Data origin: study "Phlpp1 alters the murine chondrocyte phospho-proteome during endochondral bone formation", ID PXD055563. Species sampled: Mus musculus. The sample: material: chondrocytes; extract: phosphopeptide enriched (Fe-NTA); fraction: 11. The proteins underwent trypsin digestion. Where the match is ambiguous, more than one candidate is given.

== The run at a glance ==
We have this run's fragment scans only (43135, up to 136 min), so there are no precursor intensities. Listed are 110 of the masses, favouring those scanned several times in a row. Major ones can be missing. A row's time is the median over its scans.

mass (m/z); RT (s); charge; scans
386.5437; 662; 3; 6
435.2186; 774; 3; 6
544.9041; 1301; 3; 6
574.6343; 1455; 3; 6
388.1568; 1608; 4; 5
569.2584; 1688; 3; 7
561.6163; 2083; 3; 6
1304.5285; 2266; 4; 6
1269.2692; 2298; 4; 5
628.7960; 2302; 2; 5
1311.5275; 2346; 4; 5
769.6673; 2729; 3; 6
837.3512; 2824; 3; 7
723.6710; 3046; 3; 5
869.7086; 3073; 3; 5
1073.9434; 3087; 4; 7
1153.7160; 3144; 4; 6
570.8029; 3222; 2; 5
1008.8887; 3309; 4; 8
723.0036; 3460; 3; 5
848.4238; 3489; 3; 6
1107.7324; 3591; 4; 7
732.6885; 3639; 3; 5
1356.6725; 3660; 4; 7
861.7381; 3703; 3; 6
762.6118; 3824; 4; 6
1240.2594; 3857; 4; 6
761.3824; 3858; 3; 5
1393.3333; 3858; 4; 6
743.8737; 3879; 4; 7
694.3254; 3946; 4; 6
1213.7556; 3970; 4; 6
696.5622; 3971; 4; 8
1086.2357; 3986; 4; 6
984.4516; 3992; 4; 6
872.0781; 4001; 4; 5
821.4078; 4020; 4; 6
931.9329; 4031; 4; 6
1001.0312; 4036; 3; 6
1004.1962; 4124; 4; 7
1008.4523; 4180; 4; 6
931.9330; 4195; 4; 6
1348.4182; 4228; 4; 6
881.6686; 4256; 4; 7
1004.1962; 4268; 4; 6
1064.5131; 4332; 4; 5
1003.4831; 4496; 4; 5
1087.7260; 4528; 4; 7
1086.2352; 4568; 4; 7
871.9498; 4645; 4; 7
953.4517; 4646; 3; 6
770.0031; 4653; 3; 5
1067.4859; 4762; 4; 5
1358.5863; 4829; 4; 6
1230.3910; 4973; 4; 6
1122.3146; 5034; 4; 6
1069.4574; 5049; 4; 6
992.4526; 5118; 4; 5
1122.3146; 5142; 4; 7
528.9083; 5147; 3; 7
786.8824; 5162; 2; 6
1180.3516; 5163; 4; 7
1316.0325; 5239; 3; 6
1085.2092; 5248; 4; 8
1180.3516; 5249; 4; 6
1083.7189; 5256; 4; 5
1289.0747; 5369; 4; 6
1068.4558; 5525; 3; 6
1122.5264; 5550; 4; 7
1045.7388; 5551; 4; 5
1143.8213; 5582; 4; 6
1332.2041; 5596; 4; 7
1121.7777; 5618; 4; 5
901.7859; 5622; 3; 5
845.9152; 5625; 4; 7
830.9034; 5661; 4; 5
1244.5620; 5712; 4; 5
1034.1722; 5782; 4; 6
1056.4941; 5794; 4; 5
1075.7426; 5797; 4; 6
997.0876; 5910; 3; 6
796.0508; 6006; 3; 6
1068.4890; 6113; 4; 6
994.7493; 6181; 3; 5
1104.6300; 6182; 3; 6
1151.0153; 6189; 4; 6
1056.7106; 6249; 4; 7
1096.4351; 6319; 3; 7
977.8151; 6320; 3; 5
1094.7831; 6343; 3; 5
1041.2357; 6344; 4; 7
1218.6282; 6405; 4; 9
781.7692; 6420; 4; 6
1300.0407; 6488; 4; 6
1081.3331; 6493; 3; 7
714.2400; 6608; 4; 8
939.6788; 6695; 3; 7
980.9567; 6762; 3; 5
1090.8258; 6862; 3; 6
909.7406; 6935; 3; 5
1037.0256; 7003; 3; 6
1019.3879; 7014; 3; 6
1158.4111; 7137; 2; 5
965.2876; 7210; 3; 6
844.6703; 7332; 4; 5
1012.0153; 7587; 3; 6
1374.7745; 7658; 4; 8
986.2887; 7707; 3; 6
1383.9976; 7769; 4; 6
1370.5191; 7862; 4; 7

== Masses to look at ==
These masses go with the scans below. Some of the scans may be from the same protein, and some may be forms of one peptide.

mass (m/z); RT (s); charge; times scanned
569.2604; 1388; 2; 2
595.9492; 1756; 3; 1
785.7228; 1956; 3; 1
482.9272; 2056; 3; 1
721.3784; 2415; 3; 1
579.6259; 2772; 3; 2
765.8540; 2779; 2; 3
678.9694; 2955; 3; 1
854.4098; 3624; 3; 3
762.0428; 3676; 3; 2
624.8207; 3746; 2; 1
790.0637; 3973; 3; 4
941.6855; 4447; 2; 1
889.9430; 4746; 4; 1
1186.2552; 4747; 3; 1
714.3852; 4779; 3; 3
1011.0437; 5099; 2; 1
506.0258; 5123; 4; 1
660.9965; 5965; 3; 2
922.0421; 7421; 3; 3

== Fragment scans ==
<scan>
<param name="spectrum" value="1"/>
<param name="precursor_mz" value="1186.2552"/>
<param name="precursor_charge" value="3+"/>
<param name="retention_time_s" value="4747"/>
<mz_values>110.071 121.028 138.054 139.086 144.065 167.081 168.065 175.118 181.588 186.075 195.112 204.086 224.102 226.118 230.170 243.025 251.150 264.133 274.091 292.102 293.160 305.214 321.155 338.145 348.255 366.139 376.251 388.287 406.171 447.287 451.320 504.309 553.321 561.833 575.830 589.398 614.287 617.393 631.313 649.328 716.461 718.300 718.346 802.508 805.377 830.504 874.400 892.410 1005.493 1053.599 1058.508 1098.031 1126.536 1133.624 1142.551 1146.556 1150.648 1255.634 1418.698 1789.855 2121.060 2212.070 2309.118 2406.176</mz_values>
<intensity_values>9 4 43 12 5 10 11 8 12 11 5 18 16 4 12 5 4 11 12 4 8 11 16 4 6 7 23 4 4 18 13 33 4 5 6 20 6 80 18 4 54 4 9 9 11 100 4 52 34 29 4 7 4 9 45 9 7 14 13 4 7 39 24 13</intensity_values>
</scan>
Peptide candidates:
#1 (+304.21)-AAGLVNPGS(+79.97)PPPPTQQNQYIHISSSPQSSGR	0.99
Interpreted peaks: {"y1": 175.118, "y6": 631.313, "y7": 718.346, "y8": 805.377, "y9": 892.410, "y10": 1005.493, "y11": 1142.551, "y12": 1255.634, "y13": 1418.698, "y20": 2212.070, "y21": 2309.118, "y22": 2406.176, "b1": 376.251, "b2": 447.287, "b3": 504.309, "b4": 617.393, "b5": 716.461, "b6": 830.504, "y6-17": 614.287, "y9-18": 874.400, "y20-17(2+)": 1098.031, "y21-17(2+)": 1146.556, "b9-98": 1053.599, "b10-98": 1150.648, "a1": 348.255, "a4": 589.398, "a6": 802.508, "PP internal": 195.112, "PQ internal": 226.118, "IH internal": 251.150, "NQY internal": 406.171, "PPPTQQ internal": 649.328, "immonium H": 110.071, "whole tag": 305.214}

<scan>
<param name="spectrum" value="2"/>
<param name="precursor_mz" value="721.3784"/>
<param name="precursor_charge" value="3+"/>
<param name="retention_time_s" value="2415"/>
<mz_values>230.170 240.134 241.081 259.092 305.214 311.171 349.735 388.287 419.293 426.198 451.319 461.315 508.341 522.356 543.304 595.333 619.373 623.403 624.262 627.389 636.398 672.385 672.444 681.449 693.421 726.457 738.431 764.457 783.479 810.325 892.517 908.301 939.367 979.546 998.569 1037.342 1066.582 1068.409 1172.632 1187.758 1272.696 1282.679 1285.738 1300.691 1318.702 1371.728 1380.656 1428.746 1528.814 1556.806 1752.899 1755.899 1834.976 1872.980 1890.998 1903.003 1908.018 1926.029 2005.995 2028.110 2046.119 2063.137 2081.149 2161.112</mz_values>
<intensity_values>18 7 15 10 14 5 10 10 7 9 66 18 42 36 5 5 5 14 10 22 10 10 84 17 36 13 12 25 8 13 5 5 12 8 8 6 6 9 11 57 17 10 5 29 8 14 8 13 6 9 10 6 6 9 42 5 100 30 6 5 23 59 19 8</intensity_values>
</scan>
Peptide candidates:
#1 (+304.21)-RPS(+79.97)VGSQSSQAGQGK(+304.21)	0.60
#2 (+304.21)-RPSVGS(+79.97)QSSQAGQGK(+304.21)	0.35
The peaks do not settle the modification site.
Interpreted peaks (top candidate): {"y1": 451.319, "y2": 508.341, "y3": 636.398, "y4": 693.421, "y5": 764.457, "y6": 892.517, "y7": 979.546, "y8": 1066.582, "b1": 461.315, "y3-17": 619.373, "b3-98": 627.389, "b4-98": 726.457, "b5-98": 783.479, "b7-98": 998.569, "b8-98(2+)": 543.304, "b9-98": 1172.632, "b10-98": 1300.691, "b10-18": 1380.656, "b11-98": 1371.728, "b12-98": 1428.746, "b13-98": 1556.806, "whole tag": 305.214}

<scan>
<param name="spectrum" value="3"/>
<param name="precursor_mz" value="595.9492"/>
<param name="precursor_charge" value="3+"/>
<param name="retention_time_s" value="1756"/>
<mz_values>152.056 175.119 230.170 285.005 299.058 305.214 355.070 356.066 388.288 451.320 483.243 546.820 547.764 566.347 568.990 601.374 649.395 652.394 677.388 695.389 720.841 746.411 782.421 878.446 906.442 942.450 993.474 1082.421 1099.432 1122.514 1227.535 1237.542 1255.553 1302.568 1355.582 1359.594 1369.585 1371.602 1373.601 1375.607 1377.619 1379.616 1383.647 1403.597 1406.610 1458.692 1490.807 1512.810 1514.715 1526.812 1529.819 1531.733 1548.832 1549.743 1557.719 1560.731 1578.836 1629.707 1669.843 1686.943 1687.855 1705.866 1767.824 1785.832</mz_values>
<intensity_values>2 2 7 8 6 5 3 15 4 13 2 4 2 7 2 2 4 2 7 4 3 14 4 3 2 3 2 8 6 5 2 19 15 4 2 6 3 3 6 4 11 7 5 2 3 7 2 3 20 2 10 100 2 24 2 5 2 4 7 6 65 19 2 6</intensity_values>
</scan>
Peptide candidates:
#1 (+304.21)-RSES(+79.97)C(+57.02)SEDK(+304.21)	0.95
#2 (+304.21)-RS(+79.97)ESC(+57.02)SEDK(+304.21)	0.05
The peaks do not settle the modification site.
Interpreted peaks (top candidate): {"y1": 451.320, "y2": 566.347, "y3": 695.389, "y4": 782.421, "y5": 942.450, "b3": 677.388, "b4-98": 746.411, "b5-98": 906.442, "b6-98": 993.474, "b7-98": 1122.514, "b8-98": 1237.542, "a3": 649.395, "prec": 1785.832, "whole tag": 305.214}

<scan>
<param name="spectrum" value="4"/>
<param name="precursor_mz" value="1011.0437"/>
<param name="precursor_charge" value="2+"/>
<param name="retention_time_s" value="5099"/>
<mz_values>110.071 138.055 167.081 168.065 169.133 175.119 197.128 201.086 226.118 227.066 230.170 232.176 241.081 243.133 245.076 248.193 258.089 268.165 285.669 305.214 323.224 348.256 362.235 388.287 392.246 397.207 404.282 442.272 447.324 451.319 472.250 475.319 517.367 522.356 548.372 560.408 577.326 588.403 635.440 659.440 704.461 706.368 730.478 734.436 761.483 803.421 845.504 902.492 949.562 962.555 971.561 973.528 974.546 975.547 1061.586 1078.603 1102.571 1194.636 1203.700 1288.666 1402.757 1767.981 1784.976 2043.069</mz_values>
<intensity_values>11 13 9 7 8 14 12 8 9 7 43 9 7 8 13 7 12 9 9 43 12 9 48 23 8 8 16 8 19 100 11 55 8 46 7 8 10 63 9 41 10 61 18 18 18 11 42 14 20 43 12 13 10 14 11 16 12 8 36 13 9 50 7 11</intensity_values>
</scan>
Peptide candidates:
#1 (+304.21)-GILAADESTGS(+79.97)IAK(+304.21)	0.95
Interpreted peaks: {"y1": 451.319, "y2": 522.356, "y3": 635.440, "b1": 362.235, "b2": 475.319, "b3": 588.403, "b4": 659.440, "b5": 730.478, "b6": 845.504, "b7": 974.546, "b8": 1061.586, "y4-98": 704.461, "y5-98": 761.483, "y7-98": 949.562, "y8-98": 1078.603, "b11-98": 1288.666, "a2": 447.324, "a3": 560.408, "DE-18 internal": 227.066, "DE internal": 245.076, "whole tag": 305.214}

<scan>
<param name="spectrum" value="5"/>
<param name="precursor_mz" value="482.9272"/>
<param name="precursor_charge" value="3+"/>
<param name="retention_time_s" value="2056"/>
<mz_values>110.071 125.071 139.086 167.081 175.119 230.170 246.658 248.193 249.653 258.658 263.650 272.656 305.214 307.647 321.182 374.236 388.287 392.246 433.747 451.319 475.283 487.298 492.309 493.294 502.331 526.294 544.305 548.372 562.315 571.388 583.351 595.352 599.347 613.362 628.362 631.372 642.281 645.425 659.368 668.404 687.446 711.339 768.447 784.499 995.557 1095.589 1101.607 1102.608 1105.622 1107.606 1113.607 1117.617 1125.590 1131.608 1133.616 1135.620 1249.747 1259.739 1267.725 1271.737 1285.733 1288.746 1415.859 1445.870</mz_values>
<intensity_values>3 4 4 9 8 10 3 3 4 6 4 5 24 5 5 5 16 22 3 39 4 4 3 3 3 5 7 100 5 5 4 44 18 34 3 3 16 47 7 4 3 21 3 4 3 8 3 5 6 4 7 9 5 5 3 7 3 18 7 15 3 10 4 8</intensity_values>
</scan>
Peptide candidates: unassigned

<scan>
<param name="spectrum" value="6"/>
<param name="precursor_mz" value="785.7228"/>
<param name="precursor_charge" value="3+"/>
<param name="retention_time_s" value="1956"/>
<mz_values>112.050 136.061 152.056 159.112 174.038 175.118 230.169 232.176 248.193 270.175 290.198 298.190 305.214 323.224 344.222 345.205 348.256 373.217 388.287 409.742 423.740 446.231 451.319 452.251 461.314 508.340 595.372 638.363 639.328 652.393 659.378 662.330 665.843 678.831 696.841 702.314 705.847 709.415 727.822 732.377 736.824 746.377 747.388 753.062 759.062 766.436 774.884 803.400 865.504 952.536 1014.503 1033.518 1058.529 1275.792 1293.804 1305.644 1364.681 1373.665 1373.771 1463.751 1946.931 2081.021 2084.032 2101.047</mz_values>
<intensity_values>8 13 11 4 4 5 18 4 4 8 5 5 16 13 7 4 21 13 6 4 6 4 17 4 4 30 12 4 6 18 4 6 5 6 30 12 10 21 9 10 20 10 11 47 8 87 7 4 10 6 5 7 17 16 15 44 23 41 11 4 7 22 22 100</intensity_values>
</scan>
Peptide candidates:
#1 (+304.21)-RTNS(+79.97)TGGSSGNSVGGGSGK(+304.21)	0.95
Interpreted peaks: {"y1": 451.319, "y2": 508.340, "y3": 595.372, "y3(2+)": 298.190, "y4": 652.393, "y5": 709.415, "y6": 766.436, "y7": 865.504, "y8": 952.536, "b1": 461.314, "b11(2+)": 702.314, "b3-17": 659.378, "b4-98(2+)": 373.217, "b5-98(2+)": 423.740, "b6-98(2+)": 452.251, "b11-98": 1305.644, "b12-98(2+)": 696.841, "b12-18(2+)": 736.824, "b13-98(2+)": 746.377, "b14-98(2+)": 774.884, "b15-98(2+)": 803.400, "prec-98(3+)": 753.062, "whole tag": 305.214}

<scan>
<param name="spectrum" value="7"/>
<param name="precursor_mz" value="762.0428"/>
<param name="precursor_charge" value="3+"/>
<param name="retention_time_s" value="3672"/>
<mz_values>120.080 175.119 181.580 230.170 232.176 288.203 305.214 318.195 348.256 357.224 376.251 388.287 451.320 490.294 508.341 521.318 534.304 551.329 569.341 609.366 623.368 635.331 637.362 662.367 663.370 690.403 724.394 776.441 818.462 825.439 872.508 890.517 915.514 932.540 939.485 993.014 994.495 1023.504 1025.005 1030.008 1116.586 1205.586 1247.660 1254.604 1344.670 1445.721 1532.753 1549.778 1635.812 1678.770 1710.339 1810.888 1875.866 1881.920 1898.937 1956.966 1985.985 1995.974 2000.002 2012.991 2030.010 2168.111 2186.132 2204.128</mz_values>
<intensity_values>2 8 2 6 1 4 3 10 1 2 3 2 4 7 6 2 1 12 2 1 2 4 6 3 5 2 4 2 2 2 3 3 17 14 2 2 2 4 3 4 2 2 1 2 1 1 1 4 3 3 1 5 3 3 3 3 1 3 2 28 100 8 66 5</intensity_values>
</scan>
Peptide candidates:
#1 (+304.21)-ANFSTNNSNPGARPPS(+79.97)LR	0.99
Interpreted peaks: {"y1": 175.119, "y2": 288.203, "b1": 376.251, "b2": 490.294, "b3": 637.362, "b4": 724.394, "b5": 825.439, "b6": 939.485, "b9": 1254.604, "b13": 1635.812, "y3-98": 357.224, "y5-98": 551.329, "y9-98": 932.540, "y12-98": 1247.660, "y15-98": 1549.778, "y17-98": 1810.888, "b16-98": 1898.937, "a1": 348.256, "a3": 609.366, "immonium F": 120.080, "whole tag": 305.214}

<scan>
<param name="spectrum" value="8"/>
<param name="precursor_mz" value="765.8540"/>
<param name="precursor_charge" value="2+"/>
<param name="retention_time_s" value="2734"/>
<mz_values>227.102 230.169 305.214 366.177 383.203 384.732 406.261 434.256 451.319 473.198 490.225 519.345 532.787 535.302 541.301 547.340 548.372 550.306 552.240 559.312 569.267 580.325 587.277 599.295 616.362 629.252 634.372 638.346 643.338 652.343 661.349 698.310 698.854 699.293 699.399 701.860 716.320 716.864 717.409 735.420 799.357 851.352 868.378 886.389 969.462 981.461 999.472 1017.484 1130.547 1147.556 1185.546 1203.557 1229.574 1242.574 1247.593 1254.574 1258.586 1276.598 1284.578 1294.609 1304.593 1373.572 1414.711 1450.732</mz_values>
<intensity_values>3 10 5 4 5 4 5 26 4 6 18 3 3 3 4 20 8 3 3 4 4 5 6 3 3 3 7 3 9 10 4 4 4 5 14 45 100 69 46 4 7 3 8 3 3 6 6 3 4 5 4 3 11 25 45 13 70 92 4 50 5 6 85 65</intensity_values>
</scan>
Peptide candidates:
#1 (+304.21)-ELST(+79.97)PERGEE	0.99
Interpreted peaks: {"y4": 490.225, "y6": 716.320, "b1": 434.256, "b2": 547.340, "b3": 634.372, "b7(2+)": 599.295, "y4-17": 473.198, "y6-18": 698.310, "y6-17": 699.293, "y7-98": 799.357, "y8-98": 886.389, "y9-98": 999.472, "b3-18": 616.362, "b4-98": 717.409, "b7-98(2+)": 550.306, "b9-98(2+)": 643.338, "a1": 406.261, "a2": 519.345, "prec-98(2+)": 716.864, "PER internal": 383.203, "PERGE internal": 569.267, "whole tag": 305.214}

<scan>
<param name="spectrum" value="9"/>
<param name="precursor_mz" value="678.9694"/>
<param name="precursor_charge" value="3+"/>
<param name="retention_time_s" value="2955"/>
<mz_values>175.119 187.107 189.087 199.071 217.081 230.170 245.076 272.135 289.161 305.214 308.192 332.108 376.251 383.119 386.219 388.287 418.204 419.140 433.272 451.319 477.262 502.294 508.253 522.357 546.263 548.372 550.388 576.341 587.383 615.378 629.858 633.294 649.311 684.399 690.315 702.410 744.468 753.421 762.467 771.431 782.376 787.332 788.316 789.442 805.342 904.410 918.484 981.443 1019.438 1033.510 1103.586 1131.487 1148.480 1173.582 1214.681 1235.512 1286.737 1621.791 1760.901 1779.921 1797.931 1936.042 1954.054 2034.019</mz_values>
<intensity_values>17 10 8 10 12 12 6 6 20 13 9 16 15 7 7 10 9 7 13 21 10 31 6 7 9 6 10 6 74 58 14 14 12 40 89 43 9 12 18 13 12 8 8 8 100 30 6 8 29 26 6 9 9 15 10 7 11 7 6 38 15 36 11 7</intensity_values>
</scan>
Peptide candidates:
#1 (+304.21)-AGS(+79.97)LSSEDVDGSQENR	0.99
Interpreted peaks: {"y1": 175.119, "y2": 289.161, "y3": 418.204, "y4": 546.263, "y5": 633.294, "y6": 690.315, "y7": 805.342, "y8": 904.410, "y9": 1019.438, "y10": 1148.480, "y11": 1235.512, "b1": 376.251, "b2": 433.272, "b8": 1131.487, "y2-17": 272.135, "y7-18": 787.332, "y7-17": 788.316, "b3-98": 502.294, "b4-98": 615.378, "b5-98": 702.410, "b5-18": 782.376, "b6-98": 789.442, "b7-98": 918.484, "b8-98": 1033.510, "SE-28 internal": 189.087, "SE-18 internal": 199.071, "SE internal": 217.081, "ED internal": 245.076, "SED internal": 332.108, "SSED internal": 419.140, "whole tag": 305.214}

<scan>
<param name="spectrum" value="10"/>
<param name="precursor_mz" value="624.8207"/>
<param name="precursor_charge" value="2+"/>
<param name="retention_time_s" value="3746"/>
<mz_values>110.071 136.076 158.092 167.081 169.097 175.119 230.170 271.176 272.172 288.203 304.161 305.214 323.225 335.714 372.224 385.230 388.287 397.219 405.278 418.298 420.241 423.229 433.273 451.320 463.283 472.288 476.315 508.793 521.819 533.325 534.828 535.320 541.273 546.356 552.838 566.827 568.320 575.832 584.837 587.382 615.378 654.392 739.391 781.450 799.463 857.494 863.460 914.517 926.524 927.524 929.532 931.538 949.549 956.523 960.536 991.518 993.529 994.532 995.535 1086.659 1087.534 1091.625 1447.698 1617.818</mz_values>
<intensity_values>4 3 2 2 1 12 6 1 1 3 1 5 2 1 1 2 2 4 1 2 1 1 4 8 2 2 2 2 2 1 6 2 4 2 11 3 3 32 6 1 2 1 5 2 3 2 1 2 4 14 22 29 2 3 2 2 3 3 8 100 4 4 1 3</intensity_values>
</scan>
Peptide candidates:
#1 (+304.21)-QLS(+79.97)M(+15.99)TLR	0.95
Interpreted peaks: {"y1": 175.119, "y2": 288.203, "b1": 433.273, "b2": 546.356, "y1-17": 158.092, "y2-17": 271.176, "y3-17": 372.224, "y4-64": 472.288, "b3-98": 615.378, "b5-98": 863.460, "a1": 405.278, "prec-98(2+)": 575.832, "whole tag": 305.214}

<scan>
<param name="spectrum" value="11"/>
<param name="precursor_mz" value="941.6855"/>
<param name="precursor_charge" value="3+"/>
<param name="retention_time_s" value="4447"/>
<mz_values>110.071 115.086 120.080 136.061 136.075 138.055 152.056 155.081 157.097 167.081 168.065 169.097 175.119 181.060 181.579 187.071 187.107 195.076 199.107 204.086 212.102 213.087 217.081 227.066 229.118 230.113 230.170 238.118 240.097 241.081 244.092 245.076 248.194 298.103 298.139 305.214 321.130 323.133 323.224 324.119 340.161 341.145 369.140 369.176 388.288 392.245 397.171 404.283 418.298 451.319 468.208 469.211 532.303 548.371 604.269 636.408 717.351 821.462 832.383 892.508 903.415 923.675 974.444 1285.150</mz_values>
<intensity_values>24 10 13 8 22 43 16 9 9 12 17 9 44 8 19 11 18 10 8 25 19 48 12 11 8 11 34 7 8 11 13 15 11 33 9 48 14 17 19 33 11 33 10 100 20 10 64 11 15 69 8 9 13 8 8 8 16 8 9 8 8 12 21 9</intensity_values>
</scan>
Peptide candidates: unidentified

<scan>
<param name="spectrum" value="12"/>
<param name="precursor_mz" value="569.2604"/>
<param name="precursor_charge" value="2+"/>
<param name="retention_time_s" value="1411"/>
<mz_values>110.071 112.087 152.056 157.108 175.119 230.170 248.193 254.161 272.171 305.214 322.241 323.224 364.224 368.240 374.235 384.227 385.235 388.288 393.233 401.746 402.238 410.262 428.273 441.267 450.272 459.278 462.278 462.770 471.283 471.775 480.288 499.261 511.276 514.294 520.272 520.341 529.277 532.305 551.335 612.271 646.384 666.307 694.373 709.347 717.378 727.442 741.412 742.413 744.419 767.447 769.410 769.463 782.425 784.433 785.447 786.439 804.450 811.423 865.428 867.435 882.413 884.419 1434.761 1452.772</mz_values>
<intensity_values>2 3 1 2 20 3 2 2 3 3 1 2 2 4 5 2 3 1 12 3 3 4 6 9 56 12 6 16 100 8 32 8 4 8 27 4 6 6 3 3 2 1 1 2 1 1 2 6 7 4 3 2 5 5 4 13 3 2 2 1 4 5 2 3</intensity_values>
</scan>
Peptide candidates: no reliable match

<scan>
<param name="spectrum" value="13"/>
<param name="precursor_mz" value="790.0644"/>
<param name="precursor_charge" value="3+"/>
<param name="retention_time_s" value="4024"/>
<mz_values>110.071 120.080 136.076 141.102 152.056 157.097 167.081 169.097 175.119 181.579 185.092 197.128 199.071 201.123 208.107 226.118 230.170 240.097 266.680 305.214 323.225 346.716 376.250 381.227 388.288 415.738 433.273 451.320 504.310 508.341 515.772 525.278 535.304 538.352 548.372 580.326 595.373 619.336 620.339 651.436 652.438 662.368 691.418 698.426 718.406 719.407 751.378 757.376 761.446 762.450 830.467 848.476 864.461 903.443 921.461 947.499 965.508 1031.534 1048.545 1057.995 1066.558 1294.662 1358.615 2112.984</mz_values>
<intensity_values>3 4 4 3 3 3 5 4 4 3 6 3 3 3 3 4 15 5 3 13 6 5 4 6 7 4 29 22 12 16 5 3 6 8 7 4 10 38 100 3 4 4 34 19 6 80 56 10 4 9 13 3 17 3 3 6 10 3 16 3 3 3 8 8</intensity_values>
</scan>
Peptide candidates:
#1 (+304.21)-TETDITTVEQSS(+79.97)PSGK(+304.21)	0.98
Interpreted peaks: {"y1": 451.320, "y2": 508.341, "y3": 595.373, "y4(2+)": 346.716, "b2": 535.304, "b4": 751.378, "b5": 864.461, "b6": 965.508, "b7": 1066.558, "b9": 1294.662, "y5-98": 761.446, "y5-98(2+)": 381.227, "y6-98": 848.476, "b6-18": 947.499, "b7-18": 1048.545, "whole tag": 305.214}

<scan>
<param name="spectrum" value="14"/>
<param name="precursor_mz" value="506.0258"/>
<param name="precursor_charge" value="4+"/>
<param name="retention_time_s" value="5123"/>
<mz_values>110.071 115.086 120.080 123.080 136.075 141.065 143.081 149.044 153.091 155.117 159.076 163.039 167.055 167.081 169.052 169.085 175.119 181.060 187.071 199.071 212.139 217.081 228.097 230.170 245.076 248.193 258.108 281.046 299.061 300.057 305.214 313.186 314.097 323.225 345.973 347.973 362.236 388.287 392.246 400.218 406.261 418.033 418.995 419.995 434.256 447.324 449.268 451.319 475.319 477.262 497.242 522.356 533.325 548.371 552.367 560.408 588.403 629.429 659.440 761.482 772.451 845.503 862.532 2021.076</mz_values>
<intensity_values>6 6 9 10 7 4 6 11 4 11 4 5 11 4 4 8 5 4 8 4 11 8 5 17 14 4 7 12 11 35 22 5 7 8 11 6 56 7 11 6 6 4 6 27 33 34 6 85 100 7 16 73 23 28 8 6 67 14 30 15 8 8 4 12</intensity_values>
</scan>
Same neutral mass as scan 4, at another charge and at about the same time. Shared peaks include scan 4's b1, b2, b3, b4, b6, y1 and y2.
Peptide candidates:
#1 (+304.21)-GILAADESTGS(+79.97)IAK(+304.21)	0.75
#2 (+304.21)-GILAADES(+79.97)TGSIAK(+304.21)	0.10
#3 (+304.21)-GILAADEST(+79.97)GSIAK(+304.21)	0.10
The peaks do not settle the modification site.
Interpreted peaks (top candidate): {"y1": 451.319, "y2": 522.356, "b1": 362.236, "b2": 475.319, "b3": 588.403, "b4": 659.440, "b6": 845.503, "y5-98": 761.482, "y6-98": 862.532, "a2": 447.324, "a3": 560.408, "prec": 2021.076, "AA-28 internal": 115.086, "TG-18 internal": 141.065, "AA internal": 143.081, "TG internal": 159.076, "AD internal": 187.071, "ES-18 internal": 199.071, "ES internal": 217.081, "DE internal": 245.076, "AAD internal": 258.108, "whole tag": 305.214}

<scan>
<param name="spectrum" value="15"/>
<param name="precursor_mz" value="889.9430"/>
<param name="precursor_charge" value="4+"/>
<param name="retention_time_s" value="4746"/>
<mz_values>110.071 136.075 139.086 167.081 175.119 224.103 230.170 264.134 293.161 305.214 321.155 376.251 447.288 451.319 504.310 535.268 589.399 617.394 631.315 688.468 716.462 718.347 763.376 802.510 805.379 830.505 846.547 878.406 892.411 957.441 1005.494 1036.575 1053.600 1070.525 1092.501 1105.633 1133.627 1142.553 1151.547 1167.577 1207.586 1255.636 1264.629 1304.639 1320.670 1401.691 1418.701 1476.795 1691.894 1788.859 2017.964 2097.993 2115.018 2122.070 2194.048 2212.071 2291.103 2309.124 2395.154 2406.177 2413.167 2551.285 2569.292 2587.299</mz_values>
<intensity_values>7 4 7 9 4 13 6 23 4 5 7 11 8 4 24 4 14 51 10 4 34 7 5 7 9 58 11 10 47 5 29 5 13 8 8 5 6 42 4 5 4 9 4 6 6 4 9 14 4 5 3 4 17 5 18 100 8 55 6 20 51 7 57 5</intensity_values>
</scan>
The same neutral mass as scan 1, in a different charge state and at about the same time. The peaks in common include scan 1's y9, y10, y11, y12, y13, y20, y21 and y22.
Peptide candidates:
#1 (+304.21)-AAGLVNPGS(+79.97)PPPPTQQNQYIHISSSPQSSGR	0.99
Interpreted peaks: {"y1": 175.119, "y6": 631.315, "y7": 718.347, "y8": 805.379, "y9": 892.411, "y10": 1005.494, "y11": 1142.553, "y12": 1255.636, "y13": 1418.701, "y16": 1788.859, "y18": 2017.964, "y19": 2115.018, "y20": 2212.071, "y21": 2309.124, "y22": 2406.177, "b1": 376.251, "b2": 447.288, "b3": 504.310, "b4": 617.394, "b5": 716.462, "b6": 830.505, "y19-17": 2097.993, "y20-18": 2194.048, "y21-18": 2291.103, "b9-98": 1053.600, "a4": 589.399, "a5": 688.468, "a6": 802.510, "immonium H": 110.071, "immonium Y": 136.075, "whole tag": 305.214}

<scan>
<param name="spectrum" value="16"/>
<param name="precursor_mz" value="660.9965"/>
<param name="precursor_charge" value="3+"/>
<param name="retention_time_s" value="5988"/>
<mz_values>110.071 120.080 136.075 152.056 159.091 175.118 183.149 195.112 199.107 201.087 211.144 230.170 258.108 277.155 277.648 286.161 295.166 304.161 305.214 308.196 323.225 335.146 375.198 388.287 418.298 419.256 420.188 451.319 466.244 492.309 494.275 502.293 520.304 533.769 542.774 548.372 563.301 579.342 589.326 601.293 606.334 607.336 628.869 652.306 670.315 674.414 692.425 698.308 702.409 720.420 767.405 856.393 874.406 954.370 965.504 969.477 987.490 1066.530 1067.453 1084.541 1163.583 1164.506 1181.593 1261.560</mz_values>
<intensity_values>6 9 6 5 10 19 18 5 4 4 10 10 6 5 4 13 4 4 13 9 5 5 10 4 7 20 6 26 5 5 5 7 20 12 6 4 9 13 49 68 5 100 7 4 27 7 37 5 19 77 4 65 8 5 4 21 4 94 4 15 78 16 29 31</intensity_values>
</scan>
Peptide candidates:
#1 (+304.21)-NTSLPPLWS(+79.97)PEAER	0.99
Interpreted peaks: {"y1": 175.118, "y2": 304.161, "y3": 375.198, "y5": 601.293, "y7": 954.370, "y8": 1067.453, "y9": 1164.506, "y10": 1261.560, "b1": 419.256, "b2": 520.304, "b3": 607.336, "b4": 720.420, "y6-98": 670.315, "y7-98": 856.393, "y8-98": 969.477, "y9-98": 1066.530, "y9-98(2+)": 533.769, "y10-98": 1163.583, "b2-18": 502.293, "b3-18": 589.326, "b4-18": 702.409, "a2": 492.309, "a3": 579.342, "a4": 692.425, "LP-28 internal": 183.149, "PP internal": 195.112, "EA internal": 201.087, "LP internal": 211.144, "LPP internal": 308.196, "PPLW internal": 494.275, "immonium W": 159.091, "whole tag": 305.214}

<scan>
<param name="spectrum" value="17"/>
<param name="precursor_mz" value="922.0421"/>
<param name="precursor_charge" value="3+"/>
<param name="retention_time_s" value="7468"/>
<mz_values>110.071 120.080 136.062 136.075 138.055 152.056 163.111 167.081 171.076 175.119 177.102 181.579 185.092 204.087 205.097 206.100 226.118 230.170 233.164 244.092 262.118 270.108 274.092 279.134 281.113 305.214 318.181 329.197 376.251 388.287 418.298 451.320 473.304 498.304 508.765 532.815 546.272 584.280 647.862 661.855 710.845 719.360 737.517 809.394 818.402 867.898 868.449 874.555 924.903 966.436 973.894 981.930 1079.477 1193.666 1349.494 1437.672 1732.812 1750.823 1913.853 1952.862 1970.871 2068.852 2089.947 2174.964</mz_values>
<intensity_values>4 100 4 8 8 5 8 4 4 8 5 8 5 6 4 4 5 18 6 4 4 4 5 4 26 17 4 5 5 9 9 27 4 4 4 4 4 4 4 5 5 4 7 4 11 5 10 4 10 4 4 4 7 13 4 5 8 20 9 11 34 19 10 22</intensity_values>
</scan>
Peptide candidates: unassigned

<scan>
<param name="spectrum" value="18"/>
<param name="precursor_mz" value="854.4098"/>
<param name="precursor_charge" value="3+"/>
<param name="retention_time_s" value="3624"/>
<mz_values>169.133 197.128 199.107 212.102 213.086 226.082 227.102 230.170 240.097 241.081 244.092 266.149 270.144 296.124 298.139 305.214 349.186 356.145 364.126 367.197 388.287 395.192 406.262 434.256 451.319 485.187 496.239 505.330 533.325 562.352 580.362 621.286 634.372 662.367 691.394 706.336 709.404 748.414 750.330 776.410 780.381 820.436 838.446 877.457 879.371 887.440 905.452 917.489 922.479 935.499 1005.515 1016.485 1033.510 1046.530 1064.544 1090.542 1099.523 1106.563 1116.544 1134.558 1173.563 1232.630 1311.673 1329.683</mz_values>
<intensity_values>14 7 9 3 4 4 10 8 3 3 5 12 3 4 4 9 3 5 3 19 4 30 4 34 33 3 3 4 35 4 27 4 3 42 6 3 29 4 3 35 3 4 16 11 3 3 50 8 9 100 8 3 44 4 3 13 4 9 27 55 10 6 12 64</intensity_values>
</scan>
Peptide candidates:
#1 (+304.21)-EVENEQTPVS(+79.97)EPEEEK(+304.21)	0.99
Interpreted peaks: {"y1": 451.319, "y2": 580.362, "y3": 709.404, "y4": 838.446, "y5": 935.499, "y6": 1064.544, "b1": 434.256, "b2": 533.325, "b3": 662.367, "b4": 776.410, "b5": 905.452, "b6": 1033.510, "b7": 1134.558, "y2-18": 562.352, "y3-18": 691.394, "y4-18": 820.436, "y5-18": 917.489, "y6-18": 1046.530, "y8-98": 1232.630, "y9-98": 1329.683, "b5-18": 887.440, "b6-17": 1016.485, "b7-18": 1116.544, "a1": 406.262, "a2": 505.330, "a3": 634.372, "a4": 748.414, "a5": 877.457, "a6": 1005.515, "a7": 1106.563, "PV-28 internal": 169.133, "PV internal": 197.128, "TP internal": 199.107, "EN-18 internal": 226.082, "EP internal": 227.102, "EN internal": 244.092, "EPE internal": 356.145, "PVS(+79.97) internal": 364.126, "EPEE internal": 485.187, "whole tag": 305.214}

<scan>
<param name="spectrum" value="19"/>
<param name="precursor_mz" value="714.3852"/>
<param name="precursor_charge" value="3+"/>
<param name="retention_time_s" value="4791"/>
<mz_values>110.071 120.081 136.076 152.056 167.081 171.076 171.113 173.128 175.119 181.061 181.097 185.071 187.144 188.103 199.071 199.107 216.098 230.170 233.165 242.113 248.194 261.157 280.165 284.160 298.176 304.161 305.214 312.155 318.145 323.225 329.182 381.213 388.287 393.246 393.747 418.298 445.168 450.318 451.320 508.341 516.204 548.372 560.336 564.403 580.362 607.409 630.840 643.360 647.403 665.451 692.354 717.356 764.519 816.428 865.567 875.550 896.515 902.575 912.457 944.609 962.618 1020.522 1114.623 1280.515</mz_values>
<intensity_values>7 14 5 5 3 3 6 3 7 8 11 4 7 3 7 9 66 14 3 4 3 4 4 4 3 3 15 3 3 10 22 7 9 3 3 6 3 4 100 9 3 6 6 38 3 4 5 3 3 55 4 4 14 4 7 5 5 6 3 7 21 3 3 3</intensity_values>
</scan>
Peptide candidates:
#1 SQIFSTASDNQPTVTIK(+304.21)	0.99
Interpreted peaks: {"y1": 451.320, "y2": 564.403, "y3": 665.451, "y4": 764.519, "y5": 865.567, "y6": 962.618, "b2": 216.098, "b3": 329.182, "y6-18": 944.609, "b2-17": 199.071, "b3-17": 312.155, "b7-18": 717.356, "a2": 188.103, "PT-28 internal": 171.113, "PT-18 internal": 181.097, "PT internal": 199.107, "PTV-18 internal": 280.165, "PTV internal": 298.176, "SDNQ internal": 445.168, "immonium F": 120.081, "whole tag": 305.214}

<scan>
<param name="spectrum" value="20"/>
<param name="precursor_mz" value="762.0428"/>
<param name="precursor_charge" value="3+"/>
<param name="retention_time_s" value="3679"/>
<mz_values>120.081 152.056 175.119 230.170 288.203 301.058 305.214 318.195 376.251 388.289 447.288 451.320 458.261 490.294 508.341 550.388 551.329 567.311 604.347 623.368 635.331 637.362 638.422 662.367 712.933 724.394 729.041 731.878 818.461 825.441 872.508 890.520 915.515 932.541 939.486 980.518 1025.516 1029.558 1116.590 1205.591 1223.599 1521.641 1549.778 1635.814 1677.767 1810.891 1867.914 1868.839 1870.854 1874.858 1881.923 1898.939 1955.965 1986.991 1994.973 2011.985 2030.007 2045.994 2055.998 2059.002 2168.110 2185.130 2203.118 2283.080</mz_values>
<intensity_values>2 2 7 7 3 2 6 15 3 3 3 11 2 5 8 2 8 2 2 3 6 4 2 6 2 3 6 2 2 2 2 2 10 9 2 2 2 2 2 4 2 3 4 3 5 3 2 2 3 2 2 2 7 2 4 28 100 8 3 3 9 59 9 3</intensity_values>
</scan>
The same precursor as scan 7 and at about the same time. The peaks in common include that scan's b2, b3, b4, b5, b6, b13, y1 and y2.
Peptide candidates:
#1 (+304.21)-ANFSTNNSNPGARPPS(+79.97)LR	0.90
Interpreted peaks: {"y1": 175.119, "y2": 288.203, "b1": 376.251, "b2": 490.294, "b3": 637.362, "b4": 724.394, "b5": 825.441, "b6": 939.486, "b13": 1635.814, "y5-98": 551.329, "y9-98": 932.541, "y11-98(2+)": 567.311, "y14-98(2+)": 731.878, "y15-98": 1549.778, "y17-98": 1810.891, "b16-98": 1898.939, "immonium F": 120.081, "whole tag": 305.214}

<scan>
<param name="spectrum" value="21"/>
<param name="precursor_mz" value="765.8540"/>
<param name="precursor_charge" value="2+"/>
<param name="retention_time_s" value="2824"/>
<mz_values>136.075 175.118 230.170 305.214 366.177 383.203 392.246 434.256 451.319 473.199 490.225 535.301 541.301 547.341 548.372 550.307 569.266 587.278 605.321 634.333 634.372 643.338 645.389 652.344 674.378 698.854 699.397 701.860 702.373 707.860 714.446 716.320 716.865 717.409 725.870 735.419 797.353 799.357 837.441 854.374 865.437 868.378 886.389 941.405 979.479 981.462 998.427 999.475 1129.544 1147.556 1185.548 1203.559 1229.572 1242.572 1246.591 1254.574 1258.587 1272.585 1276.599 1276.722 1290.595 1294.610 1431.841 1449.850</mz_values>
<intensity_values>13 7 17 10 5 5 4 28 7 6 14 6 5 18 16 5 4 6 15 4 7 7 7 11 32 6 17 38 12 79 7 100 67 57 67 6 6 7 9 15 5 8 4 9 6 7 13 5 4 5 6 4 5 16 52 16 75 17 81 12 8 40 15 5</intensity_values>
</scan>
The same precursor as scan 8. The peaks in common include scan 8's b1, b2, b3, y4 and y6.
Peptide candidates:
#1 (+304.21)-ELST(+79.97)PERGEE	0.98
Interpreted peaks: {"y4": 490.225, "y6": 716.320, "b1": 434.256, "b2": 547.341, "b3": 634.372, "y4-17": 473.199, "y7-98": 799.357, "y8-98": 886.389, "y9-98": 999.475, "b4-98": 717.409, "b7-98(2+)": 550.307, "b9-98(2+)": 643.338, "prec-98(2+)": 716.865, "PER internal": 383.203, "PERGE internal": 569.266, "whole tag": 305.214}

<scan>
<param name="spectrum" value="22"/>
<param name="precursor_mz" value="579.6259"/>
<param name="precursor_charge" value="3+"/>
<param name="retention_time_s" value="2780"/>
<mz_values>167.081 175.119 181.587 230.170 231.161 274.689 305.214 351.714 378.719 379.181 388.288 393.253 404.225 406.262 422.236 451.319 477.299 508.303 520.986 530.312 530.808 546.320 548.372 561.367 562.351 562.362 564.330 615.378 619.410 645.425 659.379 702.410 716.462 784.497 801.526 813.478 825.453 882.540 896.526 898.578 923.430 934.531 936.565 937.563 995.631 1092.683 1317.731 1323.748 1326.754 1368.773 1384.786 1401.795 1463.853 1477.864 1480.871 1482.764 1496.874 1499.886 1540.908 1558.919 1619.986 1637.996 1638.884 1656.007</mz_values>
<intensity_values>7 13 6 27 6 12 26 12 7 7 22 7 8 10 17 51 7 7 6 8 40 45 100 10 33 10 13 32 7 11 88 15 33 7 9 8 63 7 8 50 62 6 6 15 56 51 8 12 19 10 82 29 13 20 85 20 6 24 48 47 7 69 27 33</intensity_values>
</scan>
Peptide candidates:
#1 (+304.21)-GPRT(+79.97)T(+79.97)DPPK(+304.21)	0.35
Interpreted peaks: {"y1": 451.319, "y2": 548.372, "y2(2+)": 274.689, "y3": 645.425, "whole tag": 305.214}

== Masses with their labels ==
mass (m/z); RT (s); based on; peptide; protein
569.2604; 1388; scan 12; no label; -
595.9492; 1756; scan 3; (+304.21)-RSES(+79.97)C(+57.02)SEDK(+304.21) (site uncertain); Bod1l
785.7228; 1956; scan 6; (+304.21)-RTNS(+79.97)TGGSSGNSVGGGSGK(+304.21); Erc1
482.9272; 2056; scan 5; no label; -
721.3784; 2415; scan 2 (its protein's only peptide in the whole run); (+304.21)-RPS(+79.97)VGSQSSQAGQGK(+304.21) (site uncertain); Phf8 (rests on one peptide)
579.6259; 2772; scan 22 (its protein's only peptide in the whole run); (+304.21)-GPRT(+79.97)T(+79.97)DPPK(+304.21) (only a guess); Lkaaear1, if the peptide is right (rests on one peptide)
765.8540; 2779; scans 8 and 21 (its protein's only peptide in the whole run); (+304.21)-ELST(+79.97)PERGEE; Tex264 (rests on one peptide)
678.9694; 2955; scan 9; (+304.21)-AGS(+79.97)LSSEDVDGSQENR; Bod1l
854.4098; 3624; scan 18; (+304.21)-EVENEQTPVS(+79.97)EPEEEK(+304.21); Epb41l2
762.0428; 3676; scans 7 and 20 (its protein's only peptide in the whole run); (+304.21)-ANFSTNNSNPGARPPS(+79.97)LR; Tnk2 (rests on one peptide)
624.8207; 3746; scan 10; (+304.21)-QLS(+79.97)M(+15.99)TLR; Cdk16
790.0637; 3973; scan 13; (+304.21)-TETDITTVEQSS(+79.97)PSGK(+304.21); Bod1l
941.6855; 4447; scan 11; no label; -
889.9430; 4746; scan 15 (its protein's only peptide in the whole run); (+304.21)-AAGLVNPGS(+79.97)PPPPTQQNQYIHISSSPQSSGR; Atxn1 (rests on one peptide)
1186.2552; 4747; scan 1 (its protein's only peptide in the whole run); (+304.21)-AAGLVNPGS(+79.97)PPPPTQQNQYIHISSSPQSSGR; Atxn1 (rests on one peptide)
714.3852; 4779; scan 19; SQIFSTASDNQPTVTIK(+304.21); Hspa5
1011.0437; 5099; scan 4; (+304.21)-GILAADESTGS(+79.97)IAK(+304.21); Aldoa
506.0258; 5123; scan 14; (+304.21)-GILAADESTGS(+79.97)IAK(+304.21) (site uncertain); Aldoa
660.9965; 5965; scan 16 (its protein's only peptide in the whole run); (+304.21)-NTSLPPLWS(+79.97)PEAER; Nup153 (rests on one peptide)
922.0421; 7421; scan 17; no label; -

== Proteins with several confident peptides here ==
- Scans 3, 9 and 13: 3 peptides of Biorientation of chromosomes in cell division protein 1-like 1 (Bod1l, E9Q6J5). These scans cover residues 861-869, 1674-1689 and 2830-2845 of its 3032 residues.